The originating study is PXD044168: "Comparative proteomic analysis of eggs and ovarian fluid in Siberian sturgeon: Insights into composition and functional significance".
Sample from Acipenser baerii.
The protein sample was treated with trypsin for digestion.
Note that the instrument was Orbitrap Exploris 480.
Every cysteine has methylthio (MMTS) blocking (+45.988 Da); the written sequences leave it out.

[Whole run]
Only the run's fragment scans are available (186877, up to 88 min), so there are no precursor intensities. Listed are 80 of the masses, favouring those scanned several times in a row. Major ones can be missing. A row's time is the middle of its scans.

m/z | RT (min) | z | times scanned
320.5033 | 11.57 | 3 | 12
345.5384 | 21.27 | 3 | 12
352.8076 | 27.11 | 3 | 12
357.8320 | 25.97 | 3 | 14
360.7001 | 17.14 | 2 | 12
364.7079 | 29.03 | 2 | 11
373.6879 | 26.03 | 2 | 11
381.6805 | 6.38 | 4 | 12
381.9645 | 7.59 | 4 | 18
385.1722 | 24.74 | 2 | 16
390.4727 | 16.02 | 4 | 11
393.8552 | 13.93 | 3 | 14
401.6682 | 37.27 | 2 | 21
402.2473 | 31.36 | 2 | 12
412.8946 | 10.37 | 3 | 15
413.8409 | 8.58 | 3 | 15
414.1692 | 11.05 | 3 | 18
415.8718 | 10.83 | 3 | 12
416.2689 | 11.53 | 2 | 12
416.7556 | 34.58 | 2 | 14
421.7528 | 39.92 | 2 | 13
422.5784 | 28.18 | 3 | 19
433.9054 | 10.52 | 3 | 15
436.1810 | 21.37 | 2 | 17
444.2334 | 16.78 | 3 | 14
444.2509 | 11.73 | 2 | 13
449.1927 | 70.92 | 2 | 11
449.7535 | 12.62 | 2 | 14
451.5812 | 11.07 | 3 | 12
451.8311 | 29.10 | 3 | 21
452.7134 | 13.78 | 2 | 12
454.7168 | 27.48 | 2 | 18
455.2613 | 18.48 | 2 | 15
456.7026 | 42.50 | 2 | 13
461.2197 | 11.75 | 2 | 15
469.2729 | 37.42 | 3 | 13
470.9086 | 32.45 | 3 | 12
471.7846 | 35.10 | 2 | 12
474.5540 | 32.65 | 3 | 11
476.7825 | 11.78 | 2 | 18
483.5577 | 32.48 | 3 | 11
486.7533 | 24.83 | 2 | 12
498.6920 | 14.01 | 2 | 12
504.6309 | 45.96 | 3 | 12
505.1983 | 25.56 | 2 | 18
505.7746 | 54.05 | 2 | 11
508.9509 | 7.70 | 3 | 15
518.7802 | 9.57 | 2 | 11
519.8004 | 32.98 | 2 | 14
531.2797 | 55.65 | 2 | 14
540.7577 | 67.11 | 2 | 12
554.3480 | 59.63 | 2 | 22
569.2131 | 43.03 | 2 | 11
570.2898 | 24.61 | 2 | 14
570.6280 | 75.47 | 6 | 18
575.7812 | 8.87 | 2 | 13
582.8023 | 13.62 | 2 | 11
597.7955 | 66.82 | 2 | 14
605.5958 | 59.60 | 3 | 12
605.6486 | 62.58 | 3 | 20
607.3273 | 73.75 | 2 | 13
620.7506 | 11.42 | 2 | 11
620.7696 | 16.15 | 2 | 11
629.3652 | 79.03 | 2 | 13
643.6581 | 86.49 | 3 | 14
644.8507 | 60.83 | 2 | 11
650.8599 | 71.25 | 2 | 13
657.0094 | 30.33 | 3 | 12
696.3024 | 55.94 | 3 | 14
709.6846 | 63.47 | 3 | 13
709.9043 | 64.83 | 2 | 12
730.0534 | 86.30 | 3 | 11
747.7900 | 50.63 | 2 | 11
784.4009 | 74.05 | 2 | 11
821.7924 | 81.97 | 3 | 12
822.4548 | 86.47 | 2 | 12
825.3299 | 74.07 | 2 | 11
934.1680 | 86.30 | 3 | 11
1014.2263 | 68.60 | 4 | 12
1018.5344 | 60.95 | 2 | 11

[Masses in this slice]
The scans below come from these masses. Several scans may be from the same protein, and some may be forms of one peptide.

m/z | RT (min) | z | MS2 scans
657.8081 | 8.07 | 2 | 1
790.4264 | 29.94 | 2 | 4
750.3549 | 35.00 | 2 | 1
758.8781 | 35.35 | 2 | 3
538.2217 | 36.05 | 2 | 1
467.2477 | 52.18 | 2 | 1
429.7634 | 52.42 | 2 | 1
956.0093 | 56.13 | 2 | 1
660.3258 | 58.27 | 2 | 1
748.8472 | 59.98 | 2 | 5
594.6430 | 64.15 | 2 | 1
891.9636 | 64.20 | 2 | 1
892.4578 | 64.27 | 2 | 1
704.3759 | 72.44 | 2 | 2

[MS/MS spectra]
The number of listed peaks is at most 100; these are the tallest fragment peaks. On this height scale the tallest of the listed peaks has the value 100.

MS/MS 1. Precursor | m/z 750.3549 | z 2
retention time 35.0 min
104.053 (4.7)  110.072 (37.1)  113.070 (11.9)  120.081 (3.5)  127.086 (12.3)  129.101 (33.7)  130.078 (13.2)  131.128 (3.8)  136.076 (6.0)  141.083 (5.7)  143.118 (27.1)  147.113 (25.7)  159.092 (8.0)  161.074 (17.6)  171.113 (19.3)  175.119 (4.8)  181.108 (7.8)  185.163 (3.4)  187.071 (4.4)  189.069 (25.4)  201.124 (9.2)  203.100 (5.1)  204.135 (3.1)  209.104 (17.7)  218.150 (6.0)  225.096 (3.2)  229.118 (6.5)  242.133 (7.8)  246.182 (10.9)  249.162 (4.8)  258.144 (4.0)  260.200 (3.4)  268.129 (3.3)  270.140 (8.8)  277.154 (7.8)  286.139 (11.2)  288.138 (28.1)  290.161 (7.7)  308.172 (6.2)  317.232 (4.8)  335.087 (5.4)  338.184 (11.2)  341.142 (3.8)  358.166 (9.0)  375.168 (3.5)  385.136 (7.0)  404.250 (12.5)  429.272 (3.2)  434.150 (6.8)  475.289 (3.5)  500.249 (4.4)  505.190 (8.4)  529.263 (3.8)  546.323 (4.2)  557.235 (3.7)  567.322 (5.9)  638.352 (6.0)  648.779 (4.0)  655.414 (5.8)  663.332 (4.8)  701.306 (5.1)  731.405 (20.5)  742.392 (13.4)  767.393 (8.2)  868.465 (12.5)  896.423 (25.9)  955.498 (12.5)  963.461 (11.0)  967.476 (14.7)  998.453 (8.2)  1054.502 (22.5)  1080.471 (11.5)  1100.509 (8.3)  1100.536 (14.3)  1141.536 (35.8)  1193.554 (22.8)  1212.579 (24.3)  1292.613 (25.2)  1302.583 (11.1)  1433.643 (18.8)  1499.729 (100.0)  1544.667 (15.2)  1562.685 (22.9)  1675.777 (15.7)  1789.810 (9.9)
Leading candidate: GMVASSAEEAYSVAK - very high, 99%
Assignments:
104.053  Imm-M
129.101  y1-H2O
136.076  Imm-Y
147.113  y1
161.074  a2
189.069  b2
201.124  y2-NH3
218.150  y2
258.144  int(VAS)
288.138  b3
404.250  y4
638.352  y6
767.393  y7
967.476  y9
1054.502  y10
1141.536  y11
1212.579  y12

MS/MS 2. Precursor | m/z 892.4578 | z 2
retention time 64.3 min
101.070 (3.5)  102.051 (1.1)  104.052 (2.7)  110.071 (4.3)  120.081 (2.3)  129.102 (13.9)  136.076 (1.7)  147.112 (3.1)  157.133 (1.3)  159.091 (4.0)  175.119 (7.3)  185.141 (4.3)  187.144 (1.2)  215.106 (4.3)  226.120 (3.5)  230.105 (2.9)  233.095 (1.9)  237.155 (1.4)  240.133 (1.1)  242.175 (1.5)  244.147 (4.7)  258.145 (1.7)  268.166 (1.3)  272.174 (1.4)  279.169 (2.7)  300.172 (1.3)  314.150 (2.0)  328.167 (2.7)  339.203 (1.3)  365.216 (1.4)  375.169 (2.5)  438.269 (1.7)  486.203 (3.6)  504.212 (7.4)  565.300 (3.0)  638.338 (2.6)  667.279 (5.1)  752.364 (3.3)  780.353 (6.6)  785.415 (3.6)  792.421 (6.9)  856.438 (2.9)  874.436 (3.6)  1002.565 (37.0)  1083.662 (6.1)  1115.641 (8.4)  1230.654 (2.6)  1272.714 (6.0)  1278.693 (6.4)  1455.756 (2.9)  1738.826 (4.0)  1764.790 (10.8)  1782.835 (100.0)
Leading candidate: MDKEYLPIGGLAEFAK at M+2 - high, 90%
Assignments:
104.052  Imm-M
120.081  Imm-F
129.102  y1-H2O
136.076  Imm-Y
147.112  y1
268.166  int(PIG)
365.216  y3
375.169  b3
438.269  int(PIGGL)
486.203  b4-H2O
504.212  b4
565.300  y5
667.279  b5
752.364  a6
780.353  b6
792.421  y8
1002.565  y10
1115.641  y11
1278.693  y12

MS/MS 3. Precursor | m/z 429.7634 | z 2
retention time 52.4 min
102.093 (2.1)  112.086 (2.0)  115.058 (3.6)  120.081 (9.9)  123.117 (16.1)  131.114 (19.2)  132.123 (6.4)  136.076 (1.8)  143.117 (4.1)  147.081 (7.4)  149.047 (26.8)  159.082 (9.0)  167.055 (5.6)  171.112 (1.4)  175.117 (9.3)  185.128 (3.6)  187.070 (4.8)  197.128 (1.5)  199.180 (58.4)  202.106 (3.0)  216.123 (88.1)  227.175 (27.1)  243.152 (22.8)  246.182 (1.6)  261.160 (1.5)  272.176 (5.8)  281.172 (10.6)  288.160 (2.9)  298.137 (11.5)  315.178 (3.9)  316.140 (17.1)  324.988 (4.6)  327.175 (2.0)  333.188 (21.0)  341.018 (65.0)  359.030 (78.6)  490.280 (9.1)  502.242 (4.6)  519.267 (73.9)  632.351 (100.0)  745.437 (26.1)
Leading candidate: LLIWTGR - high, 90%
Assignments:
112.086  Imm-R-NH3
175.117  y1
199.180  a2
227.175  b2
315.178  y3-H2O
333.188  y3
502.242  y4-NH3
519.267  y4
632.351  y5
745.437  y6

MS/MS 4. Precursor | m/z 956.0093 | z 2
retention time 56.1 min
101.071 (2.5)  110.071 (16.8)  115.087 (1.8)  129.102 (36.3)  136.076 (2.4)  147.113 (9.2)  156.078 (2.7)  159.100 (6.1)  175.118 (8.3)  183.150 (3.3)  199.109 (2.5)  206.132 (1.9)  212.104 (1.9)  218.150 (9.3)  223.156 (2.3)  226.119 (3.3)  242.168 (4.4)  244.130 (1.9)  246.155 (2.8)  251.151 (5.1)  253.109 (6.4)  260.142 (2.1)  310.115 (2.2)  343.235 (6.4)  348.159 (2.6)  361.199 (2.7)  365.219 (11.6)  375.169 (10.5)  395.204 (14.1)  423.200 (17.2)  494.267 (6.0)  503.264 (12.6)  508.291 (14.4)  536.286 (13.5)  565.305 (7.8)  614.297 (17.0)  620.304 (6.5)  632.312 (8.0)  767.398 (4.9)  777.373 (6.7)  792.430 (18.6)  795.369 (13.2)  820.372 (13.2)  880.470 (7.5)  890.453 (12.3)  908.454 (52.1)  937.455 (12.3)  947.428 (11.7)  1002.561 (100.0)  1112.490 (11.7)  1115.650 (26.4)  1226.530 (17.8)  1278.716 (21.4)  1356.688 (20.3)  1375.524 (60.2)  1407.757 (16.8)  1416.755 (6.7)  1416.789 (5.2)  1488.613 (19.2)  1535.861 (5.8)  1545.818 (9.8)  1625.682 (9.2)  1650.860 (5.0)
Leading candidate: KMDKEYLPIGGLAEFAK at M+1 - very high, 99%
Assignments:
129.102  y1-H2O
136.076  Imm-Y
147.113  y1
218.150  y2
244.130  int(DK)
260.142  b2
348.159  int(AEF)
365.219  y3
375.169  b3
494.267  y4
503.264  b4
565.305  y5
614.297  b5-H2O
632.312  b5
777.373  b6-H2O
792.430  y8
795.369  b6
890.453  b7-H2O
908.454  b7
1002.561  y10
1115.650  y11
1278.716  y12
1407.757  y13
1416.755  b13
1535.861  y14
1545.818  b14
1650.860  y15

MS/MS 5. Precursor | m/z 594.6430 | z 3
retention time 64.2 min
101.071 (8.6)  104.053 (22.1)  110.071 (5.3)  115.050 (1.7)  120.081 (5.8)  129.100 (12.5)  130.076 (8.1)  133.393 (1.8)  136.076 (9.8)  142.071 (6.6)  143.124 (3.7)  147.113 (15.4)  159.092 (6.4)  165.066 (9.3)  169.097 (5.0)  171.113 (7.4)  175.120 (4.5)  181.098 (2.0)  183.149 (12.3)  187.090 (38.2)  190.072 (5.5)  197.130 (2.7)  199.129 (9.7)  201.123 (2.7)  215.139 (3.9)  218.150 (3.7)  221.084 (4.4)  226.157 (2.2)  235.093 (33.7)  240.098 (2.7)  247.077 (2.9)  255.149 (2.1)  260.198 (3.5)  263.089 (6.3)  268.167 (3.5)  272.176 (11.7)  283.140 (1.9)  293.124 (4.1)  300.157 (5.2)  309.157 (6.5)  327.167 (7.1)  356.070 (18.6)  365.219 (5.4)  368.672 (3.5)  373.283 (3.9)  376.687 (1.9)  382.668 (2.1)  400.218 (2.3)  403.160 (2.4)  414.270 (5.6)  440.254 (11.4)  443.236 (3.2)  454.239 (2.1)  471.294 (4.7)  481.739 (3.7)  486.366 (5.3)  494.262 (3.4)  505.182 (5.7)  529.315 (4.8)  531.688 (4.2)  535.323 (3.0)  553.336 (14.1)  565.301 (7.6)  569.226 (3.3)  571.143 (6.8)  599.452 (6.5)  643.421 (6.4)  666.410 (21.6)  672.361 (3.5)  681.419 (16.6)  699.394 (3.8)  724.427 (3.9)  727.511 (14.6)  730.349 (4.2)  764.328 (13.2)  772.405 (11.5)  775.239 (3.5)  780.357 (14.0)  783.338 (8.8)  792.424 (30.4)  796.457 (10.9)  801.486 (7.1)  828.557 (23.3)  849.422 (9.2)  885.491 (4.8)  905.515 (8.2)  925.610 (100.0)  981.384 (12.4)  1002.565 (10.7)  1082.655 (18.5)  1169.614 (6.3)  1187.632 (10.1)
Leading candidate: MDKEYLPIGGLAEFAK - very high, 99%
Assignments:
104.053  Imm-M
120.081  Imm-F
136.076  Imm-Y
147.113  y1
201.123  y2-NH3
218.150  y2
247.077  b2
365.219  y3
494.262  y4
565.301  y5
780.357  b6
792.424  y8
905.515  y9
1002.565  y10
Probably mixed in: MMPTQIILLK (2+), giving y2 260.198, b2 263.089, y3 373.283, y4 486.366, y5 599.452, y6 727.511, y7 828.557, y8 925.610

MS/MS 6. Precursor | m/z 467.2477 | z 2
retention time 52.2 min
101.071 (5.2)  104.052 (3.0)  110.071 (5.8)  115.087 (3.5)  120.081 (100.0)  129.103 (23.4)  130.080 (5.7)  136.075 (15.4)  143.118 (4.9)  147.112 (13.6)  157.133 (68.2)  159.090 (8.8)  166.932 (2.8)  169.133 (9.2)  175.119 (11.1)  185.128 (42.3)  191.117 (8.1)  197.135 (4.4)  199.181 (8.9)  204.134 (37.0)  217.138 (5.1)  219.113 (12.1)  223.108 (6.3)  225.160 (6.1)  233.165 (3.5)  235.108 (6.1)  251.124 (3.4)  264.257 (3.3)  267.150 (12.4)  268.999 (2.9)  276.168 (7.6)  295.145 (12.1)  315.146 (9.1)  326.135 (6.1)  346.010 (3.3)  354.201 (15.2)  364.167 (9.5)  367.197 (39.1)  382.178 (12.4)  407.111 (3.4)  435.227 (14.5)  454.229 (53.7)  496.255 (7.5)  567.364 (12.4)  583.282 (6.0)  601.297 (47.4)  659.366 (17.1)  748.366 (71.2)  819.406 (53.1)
Leading candidate: IAFFSYGK at M+1 - very high, 99%
Assignments:
120.081  Imm-F
129.103  y1-H2O
136.075  Imm-Y
147.112  y1
157.133  a2
185.128  b2
191.117  int(AF-CO)
204.134  y2
219.113  int(AF)
235.108  int(FS)
267.150  int(FF-CO)
295.145  int(FF)
364.167  int(FFS-H2O)
367.197  y3
382.178  int(FFS)
454.229  y4
583.282  y5-H2O
601.297  y5
748.366  y6
819.406  y7

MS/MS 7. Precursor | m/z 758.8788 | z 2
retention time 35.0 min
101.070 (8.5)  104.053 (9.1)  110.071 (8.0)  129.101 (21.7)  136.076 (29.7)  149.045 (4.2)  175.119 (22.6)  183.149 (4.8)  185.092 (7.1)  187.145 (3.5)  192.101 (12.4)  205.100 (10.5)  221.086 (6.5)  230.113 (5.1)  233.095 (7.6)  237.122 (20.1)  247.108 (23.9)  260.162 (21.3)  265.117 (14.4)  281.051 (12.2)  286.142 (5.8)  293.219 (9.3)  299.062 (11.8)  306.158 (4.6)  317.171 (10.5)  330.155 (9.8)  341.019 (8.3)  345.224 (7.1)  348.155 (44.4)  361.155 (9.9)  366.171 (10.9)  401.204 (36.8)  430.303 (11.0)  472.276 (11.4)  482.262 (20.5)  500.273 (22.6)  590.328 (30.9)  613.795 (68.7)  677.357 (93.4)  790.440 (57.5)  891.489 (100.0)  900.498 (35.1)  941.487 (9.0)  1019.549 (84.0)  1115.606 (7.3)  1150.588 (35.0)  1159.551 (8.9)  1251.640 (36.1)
Leading candidate: YTTMQTISGTGSLR at M+1 - very high, 99%
Assignments:
101.070  Imm-Q
104.053  Imm-M
136.076  Imm-Y
175.119  y1
205.100  int(TM-CO)
230.113  int(QT)
233.095  int(TM)
237.122  a2
247.108  b2-H2O
265.117  b2
348.155  b3-H2O
361.155  int(TMQ)
590.328  y6
677.357  y7
790.440  y8
891.489  y9
1019.549  y10
1150.588  y11
1251.640  y12

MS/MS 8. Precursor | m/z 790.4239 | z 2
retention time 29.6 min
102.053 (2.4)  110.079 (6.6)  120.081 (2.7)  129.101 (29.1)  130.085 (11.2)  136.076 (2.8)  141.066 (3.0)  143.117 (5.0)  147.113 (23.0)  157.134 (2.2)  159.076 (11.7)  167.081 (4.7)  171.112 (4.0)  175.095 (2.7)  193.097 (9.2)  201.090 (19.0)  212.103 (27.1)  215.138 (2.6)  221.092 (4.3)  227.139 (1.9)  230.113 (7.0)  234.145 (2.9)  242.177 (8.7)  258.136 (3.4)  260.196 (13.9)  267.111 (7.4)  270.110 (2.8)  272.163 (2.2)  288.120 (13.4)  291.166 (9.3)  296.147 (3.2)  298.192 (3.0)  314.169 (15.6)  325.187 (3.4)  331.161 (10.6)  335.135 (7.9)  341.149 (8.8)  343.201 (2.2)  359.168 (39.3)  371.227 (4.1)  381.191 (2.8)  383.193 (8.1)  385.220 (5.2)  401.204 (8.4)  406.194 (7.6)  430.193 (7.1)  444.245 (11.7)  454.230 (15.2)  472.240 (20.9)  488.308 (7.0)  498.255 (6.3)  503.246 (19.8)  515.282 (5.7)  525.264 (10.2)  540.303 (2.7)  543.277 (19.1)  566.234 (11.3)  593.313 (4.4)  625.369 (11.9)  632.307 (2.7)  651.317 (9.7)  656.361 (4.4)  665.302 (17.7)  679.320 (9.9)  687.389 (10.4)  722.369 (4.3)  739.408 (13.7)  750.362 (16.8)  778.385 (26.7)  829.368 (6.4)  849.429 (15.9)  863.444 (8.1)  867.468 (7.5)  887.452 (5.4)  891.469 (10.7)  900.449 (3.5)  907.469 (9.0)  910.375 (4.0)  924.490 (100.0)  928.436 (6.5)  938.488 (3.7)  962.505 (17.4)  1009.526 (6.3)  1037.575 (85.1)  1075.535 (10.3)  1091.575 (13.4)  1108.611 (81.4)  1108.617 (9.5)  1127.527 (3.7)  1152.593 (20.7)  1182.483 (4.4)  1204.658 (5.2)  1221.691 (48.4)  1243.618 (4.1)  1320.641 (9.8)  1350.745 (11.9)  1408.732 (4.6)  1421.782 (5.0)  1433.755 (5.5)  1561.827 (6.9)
Leading candidate: ASAELALGQNHEVLK - very high, 99%
Assignments:
102.053  Imm-E
129.101  y1-H2O
130.085  y1-NH3
141.066  b2-H2O
143.117  int(LG-CO)
147.113  y1
159.076  b2
171.112  int(LG)
212.103  b3-H2O
230.113  b3
260.196  y2
267.111  int(HE)
270.110  int(SAE-H2O)
288.120  int(SAE)
314.169  int(AEL)
341.149  b4-H2O
401.204  int(SAEL)
444.245  a5
454.230  b5-H2O
472.240  b5
488.308  y4
515.282  a6
525.264  b6-H2O
543.277  b6
625.369  y5
656.361  b7
739.408  y6
867.468  y7
907.469  y8-NH3
924.490  y8
1037.575  y9
1091.575  y10-NH3
1108.611  y10
1204.658  y11-NH3
1221.691  y11
1320.641  b13
1350.745  y12
1421.782  y13
1433.755  b14

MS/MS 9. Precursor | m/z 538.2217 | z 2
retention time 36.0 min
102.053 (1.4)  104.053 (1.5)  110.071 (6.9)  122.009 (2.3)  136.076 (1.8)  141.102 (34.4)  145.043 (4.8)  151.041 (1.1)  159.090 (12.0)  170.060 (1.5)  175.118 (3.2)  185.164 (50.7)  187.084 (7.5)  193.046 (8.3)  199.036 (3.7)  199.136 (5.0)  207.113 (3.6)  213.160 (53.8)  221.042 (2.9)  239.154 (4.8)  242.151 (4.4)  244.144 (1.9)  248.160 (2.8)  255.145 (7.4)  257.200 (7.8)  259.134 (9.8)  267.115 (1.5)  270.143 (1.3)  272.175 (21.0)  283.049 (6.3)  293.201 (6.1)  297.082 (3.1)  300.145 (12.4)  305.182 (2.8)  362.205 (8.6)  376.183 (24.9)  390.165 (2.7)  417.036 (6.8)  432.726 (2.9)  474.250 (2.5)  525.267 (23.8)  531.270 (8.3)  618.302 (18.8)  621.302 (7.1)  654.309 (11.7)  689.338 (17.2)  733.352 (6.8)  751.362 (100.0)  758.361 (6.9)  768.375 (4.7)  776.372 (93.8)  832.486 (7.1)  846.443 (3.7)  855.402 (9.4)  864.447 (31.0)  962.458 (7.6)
Leading candidate: ACSFNMQTK - low, 50%; another sequence or form - low, 50%
Assignments:
104.053  Imm-M
193.046  a2
221.042  b2
248.160  y2
621.302  y5
768.375  y6
855.402  y7
Probably mixed in: LWSASGAMPR (2+), giving y1 175.118, y4 474.250, y5 531.270, y6 618.302, y7 689.338, y8 776.372

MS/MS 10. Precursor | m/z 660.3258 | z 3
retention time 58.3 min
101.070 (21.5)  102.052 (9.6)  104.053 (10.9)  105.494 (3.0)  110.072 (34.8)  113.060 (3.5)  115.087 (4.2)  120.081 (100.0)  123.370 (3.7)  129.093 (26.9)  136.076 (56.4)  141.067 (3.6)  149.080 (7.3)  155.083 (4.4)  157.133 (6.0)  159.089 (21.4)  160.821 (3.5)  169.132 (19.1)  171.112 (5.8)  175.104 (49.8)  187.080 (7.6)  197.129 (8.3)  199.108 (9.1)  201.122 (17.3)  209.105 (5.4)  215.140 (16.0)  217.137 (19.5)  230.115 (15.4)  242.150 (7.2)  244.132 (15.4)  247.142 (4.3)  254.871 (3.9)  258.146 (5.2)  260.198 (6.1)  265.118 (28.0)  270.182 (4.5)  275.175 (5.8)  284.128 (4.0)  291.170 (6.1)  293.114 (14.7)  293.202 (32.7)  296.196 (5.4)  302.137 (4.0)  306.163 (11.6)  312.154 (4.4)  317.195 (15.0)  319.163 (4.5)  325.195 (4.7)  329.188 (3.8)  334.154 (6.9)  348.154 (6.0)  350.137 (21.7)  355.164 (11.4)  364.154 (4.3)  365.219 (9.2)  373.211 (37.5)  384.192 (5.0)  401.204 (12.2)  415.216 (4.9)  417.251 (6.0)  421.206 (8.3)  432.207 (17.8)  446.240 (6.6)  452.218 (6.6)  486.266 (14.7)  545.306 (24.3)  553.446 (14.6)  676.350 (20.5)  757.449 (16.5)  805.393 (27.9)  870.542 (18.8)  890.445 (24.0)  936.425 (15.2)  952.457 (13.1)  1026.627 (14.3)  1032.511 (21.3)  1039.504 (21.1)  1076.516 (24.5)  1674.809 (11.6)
Leading candidate: KEDIPEQVSFEMIDAAR at M+1 - high, 90%
Assignments:
101.070  Imm-Q
104.053  Imm-M
120.081  Imm-F
258.146  b2
317.195  y3
355.164  b3-H2O
364.154  int(SFE)
486.266  b4
545.306  y5
676.350  y6
805.393  y7
952.457  y8
1039.504  y9

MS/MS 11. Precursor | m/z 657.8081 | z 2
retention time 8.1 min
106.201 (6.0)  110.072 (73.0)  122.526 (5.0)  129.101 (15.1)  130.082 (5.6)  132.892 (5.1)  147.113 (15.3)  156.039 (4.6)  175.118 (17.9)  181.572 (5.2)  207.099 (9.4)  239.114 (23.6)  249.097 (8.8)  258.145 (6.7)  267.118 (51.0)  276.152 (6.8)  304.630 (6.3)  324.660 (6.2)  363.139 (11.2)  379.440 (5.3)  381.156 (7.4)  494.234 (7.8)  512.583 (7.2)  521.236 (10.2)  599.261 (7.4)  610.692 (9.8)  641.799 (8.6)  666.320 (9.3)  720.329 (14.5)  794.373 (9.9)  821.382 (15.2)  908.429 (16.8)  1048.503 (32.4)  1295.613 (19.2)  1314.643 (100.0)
Leading candidate: HENLTAQNMEK - very high, 99%
Assignments:
110.072  Imm-H
129.101  y1-H2O
147.113  y1
239.114  a2
249.097  b2-H2O
258.145  y2-H2O
276.152  y2
324.660  b6-H2O(2+)
363.139  b3-H2O
381.156  b3
494.234  b4
521.236  y4
666.320  b6
720.329  y6
794.373  b7
821.382  y7
908.429  b8
1048.503  y9

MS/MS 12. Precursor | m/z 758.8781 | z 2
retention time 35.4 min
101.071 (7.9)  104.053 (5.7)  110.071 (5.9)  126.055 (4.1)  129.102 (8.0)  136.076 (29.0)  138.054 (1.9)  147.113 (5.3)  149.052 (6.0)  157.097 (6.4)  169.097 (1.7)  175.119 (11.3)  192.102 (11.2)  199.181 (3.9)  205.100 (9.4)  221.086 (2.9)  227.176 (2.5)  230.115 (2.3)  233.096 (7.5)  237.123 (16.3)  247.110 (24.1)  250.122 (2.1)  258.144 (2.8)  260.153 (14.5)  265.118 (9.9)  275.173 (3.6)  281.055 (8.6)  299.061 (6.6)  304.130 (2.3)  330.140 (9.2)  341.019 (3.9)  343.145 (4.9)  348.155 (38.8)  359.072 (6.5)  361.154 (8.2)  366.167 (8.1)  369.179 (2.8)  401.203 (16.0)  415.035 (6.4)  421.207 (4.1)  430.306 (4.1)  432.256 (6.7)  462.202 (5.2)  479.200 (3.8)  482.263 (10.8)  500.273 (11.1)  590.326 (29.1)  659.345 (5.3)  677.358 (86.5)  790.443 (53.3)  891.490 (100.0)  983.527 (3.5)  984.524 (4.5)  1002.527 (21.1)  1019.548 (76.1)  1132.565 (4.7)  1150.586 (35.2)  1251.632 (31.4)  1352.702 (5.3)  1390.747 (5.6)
Leading candidate: YTTMQTISGTGSLR at M+1 - very high, 99%
Assignments:
101.071  Imm-Q
104.053  Imm-M
136.076  Imm-Y
175.119  y1
205.100  int(TM-CO)
230.115  int(QT)
233.096  int(TM)
237.123  a2
247.110  b2-H2O
258.144  int(ISG)
265.118  b2
343.145  int(TMQ-H2O)
348.155  b3-H2O
361.154  int(TMQ)
366.167  b3
432.256  y4
462.202  int(TTMQ)
479.200  b4-H2O
590.326  y6
659.345  y7-H2O
677.358  y7
790.443  y8
891.490  y9
1002.527  y10-NH3
1019.548  y10
1150.586  y11
1251.632  y12

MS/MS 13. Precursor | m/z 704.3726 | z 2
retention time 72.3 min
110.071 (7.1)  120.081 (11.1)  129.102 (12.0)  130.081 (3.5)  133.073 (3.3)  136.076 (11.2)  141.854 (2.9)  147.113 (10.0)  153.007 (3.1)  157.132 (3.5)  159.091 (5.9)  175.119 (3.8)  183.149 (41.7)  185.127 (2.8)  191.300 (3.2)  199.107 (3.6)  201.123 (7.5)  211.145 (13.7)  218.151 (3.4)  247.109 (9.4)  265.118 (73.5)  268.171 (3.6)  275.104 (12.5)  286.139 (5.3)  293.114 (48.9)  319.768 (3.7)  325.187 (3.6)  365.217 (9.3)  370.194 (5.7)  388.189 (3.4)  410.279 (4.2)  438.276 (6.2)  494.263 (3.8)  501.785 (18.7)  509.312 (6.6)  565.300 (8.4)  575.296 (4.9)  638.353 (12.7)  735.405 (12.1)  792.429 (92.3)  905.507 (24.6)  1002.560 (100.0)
Compared with scan 5, this peptide measures about 374.18 Da lighter. Shared peaks include scan 5's y1, y2, y3, y4, y5, y8, y9 and y10.
Leading candidate: EYLPIGGLAEFAK - high, 90%
Assignments:
120.081  Imm-F
129.102  y1-H2O
136.076  Imm-Y
147.113  y1
157.132  int(LA-CO)
183.149  int(LP-CO)
185.127  int(LA)
201.123  y2-NH3
211.145  int(LP)
218.151  y2
265.118  a2
275.104  b2-H2O
293.114  b2
325.187  int(PIGG)
365.217  y3
388.189  b3-H2O
494.263  y4
501.785  y10(2+)
509.312  int(PIGGLA)
565.300  y5
735.405  y7
792.429  y8
905.507  y9
1002.560  y10

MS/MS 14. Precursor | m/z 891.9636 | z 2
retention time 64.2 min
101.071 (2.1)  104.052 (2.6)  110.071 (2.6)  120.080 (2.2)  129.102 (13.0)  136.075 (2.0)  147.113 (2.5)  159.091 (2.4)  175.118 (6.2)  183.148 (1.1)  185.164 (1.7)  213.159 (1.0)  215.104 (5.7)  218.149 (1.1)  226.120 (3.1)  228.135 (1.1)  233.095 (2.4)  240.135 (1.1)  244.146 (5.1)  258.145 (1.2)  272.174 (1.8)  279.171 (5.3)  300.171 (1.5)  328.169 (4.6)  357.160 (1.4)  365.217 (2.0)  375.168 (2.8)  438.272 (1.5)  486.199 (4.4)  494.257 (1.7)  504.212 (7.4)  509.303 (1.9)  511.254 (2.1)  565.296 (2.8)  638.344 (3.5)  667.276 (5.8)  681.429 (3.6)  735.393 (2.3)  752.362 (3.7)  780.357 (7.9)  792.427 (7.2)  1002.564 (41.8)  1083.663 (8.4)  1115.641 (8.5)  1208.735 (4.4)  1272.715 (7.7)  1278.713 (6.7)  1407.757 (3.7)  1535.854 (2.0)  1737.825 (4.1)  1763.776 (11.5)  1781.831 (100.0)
Leading candidate: MDKEYLPIGGLAEFAK at M+1 - very high, 99%
Assignments:
104.052  Imm-M
120.080  Imm-F
129.102  y1-H2O
136.075  Imm-Y
147.113  y1
218.149  y2
228.135  int(IGG)
357.160  b3-H2O
365.217  y3
375.168  b3
438.272  int(PIGGL)
486.199  b4-H2O
494.257  y4
504.212  b4
565.296  y5
667.276  b5
735.393  y7
752.362  a6
780.357  b6
792.427  y8
1002.564  y10
1115.641  y11
1278.713  y12
1407.757  y13
1535.854  y14

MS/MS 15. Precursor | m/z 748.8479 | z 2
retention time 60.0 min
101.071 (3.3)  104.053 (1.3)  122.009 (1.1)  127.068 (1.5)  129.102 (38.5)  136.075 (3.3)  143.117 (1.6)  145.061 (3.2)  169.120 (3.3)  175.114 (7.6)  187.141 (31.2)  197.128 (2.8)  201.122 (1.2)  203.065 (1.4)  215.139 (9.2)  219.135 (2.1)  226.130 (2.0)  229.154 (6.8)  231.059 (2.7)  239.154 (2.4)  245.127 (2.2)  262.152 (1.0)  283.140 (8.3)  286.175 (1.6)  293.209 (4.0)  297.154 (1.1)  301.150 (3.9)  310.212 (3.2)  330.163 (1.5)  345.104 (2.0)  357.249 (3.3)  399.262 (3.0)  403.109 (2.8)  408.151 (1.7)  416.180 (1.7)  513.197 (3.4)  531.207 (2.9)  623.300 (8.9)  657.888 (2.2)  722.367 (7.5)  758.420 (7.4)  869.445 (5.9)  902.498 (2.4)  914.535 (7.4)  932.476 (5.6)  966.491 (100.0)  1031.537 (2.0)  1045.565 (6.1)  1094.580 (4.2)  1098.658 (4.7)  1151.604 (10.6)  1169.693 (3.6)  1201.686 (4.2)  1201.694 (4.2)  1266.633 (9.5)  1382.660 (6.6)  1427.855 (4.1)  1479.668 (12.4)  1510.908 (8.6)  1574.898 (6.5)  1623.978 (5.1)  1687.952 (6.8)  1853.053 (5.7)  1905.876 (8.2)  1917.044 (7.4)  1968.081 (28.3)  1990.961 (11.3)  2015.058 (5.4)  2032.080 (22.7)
Leading candidate: DDN(deam)GKPFVLSCVR - very high, 98%
Assignments:
203.065  a2
231.059  b2
301.150  int(N(deam)GK)
403.109  b4
416.180  int(DN(deam)GK)
513.197  b5-H2O
531.207  b5
623.300  y5
722.367  y6
869.445  y7
966.491  y8
1094.580  y9
1151.604  y10
1266.633  y11

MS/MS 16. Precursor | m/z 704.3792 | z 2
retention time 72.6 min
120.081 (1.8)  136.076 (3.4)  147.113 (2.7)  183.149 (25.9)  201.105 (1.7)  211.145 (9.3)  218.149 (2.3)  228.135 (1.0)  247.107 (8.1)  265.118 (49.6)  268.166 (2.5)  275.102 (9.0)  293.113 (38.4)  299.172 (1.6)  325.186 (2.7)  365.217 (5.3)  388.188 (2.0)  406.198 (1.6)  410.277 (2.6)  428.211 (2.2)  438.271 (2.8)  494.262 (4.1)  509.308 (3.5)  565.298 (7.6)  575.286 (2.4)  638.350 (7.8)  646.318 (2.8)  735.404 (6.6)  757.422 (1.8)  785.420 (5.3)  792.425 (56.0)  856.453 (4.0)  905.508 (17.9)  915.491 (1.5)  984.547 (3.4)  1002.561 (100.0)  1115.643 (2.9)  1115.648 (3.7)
The same precursor as scan 13 and at about the same time. The peaks in common include scan 13's y2, y3, y4, y5, y7, y8, y9 and y10.
Leading candidate: EYLPIGGLAEFAK - very high, 99%
Assignments:
120.081  Imm-F
136.076  Imm-Y
147.113  y1
183.149  int(LP-CO)
211.145  int(LP)
218.149  y2
228.135  int(IGG)
265.118  a2
268.166  int(PIG)
275.102  b2-H2O
293.113  b2
299.172  int(GGLA)
325.186  int(PIGG)
365.217  y3
388.188  b3-H2O
406.198  b3
438.271  int(PIGGL)
494.262  y4
509.308  int(PIGGLA)
565.298  y5
735.404  y7
792.425  y8
905.508  y9
984.547  y10-H2O
1002.561  y10
1115.648  y11

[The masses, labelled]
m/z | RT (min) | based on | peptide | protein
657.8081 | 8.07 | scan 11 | HENLTAQNMEK | Protein FAM162B (A0A444V3A8)
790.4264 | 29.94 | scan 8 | ASAELALGQNHEVLK | Aspartate aminotransferase (A0A444UD05)
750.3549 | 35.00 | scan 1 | GMVASSAEEAYSVAK | SUCLA2
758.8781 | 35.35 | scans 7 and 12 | YTTMQTISGTGSLR at M+1 | Aspartate aminotransferase (A0A444UD05)
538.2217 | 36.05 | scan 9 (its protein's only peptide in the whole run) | ACSFNMQTK (only a guess) | Zona pellucida sperm-binding protein 3 (A0A444V7G2), if the peptide is right (rests on one peptide)
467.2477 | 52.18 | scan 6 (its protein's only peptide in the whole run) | IAFFSYGK at M+1 | Zona pellucida sperm-binding protein 3 (A0A444V7G2) (rests on one peptide)
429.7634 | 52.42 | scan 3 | LLIWTGR | Protein FAM162B (A0A444V3A8)
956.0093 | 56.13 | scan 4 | KMDKEYLPIGGLAEFAK at M+1 | Aspartate aminotransferase (A0A444UD05)
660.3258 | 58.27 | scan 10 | KEDIPEQVSFEMIDAAR at M+1 | Protein FAM162B (A0A444V3A8)
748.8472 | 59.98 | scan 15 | DDN(deam)GKPFVLSCVR | Aspartate aminotransferase (A0A444UD05)
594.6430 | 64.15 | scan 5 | MDKEYLPIGGLAEFAK | Aspartate aminotransferase (A0A444UD05)
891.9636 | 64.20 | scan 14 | MDKEYLPIGGLAEFAK at M+1 | Aspartate aminotransferase (A0A444UD05)
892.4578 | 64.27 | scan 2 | MDKEYLPIGGLAEFAK at M+2 | Aspartate aminotransferase (A0A444UD05)
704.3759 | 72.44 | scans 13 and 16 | EYLPIGGLAEFAK | Aspartate aminotransferase (A0A444UD05)

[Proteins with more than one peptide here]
- Scans 2, 4, 5, 7, 8, 12, 13, 14, 15 and 16: 6 peptides of Aspartate aminotransferase (EOD39_5783, A0A444UD05, Acipenser ruthenus). These scans cover residues 341-353, 363-394 and 398-411 of its 702 residues.
- Scans 3, 10 and 11: 3 peptides of Protein FAM162B (EOD39_17490, A0A444V3A8, Acipenser ruthenus). These scans cover residues 57-63, 67-83 and 116-126 of its 219 residues.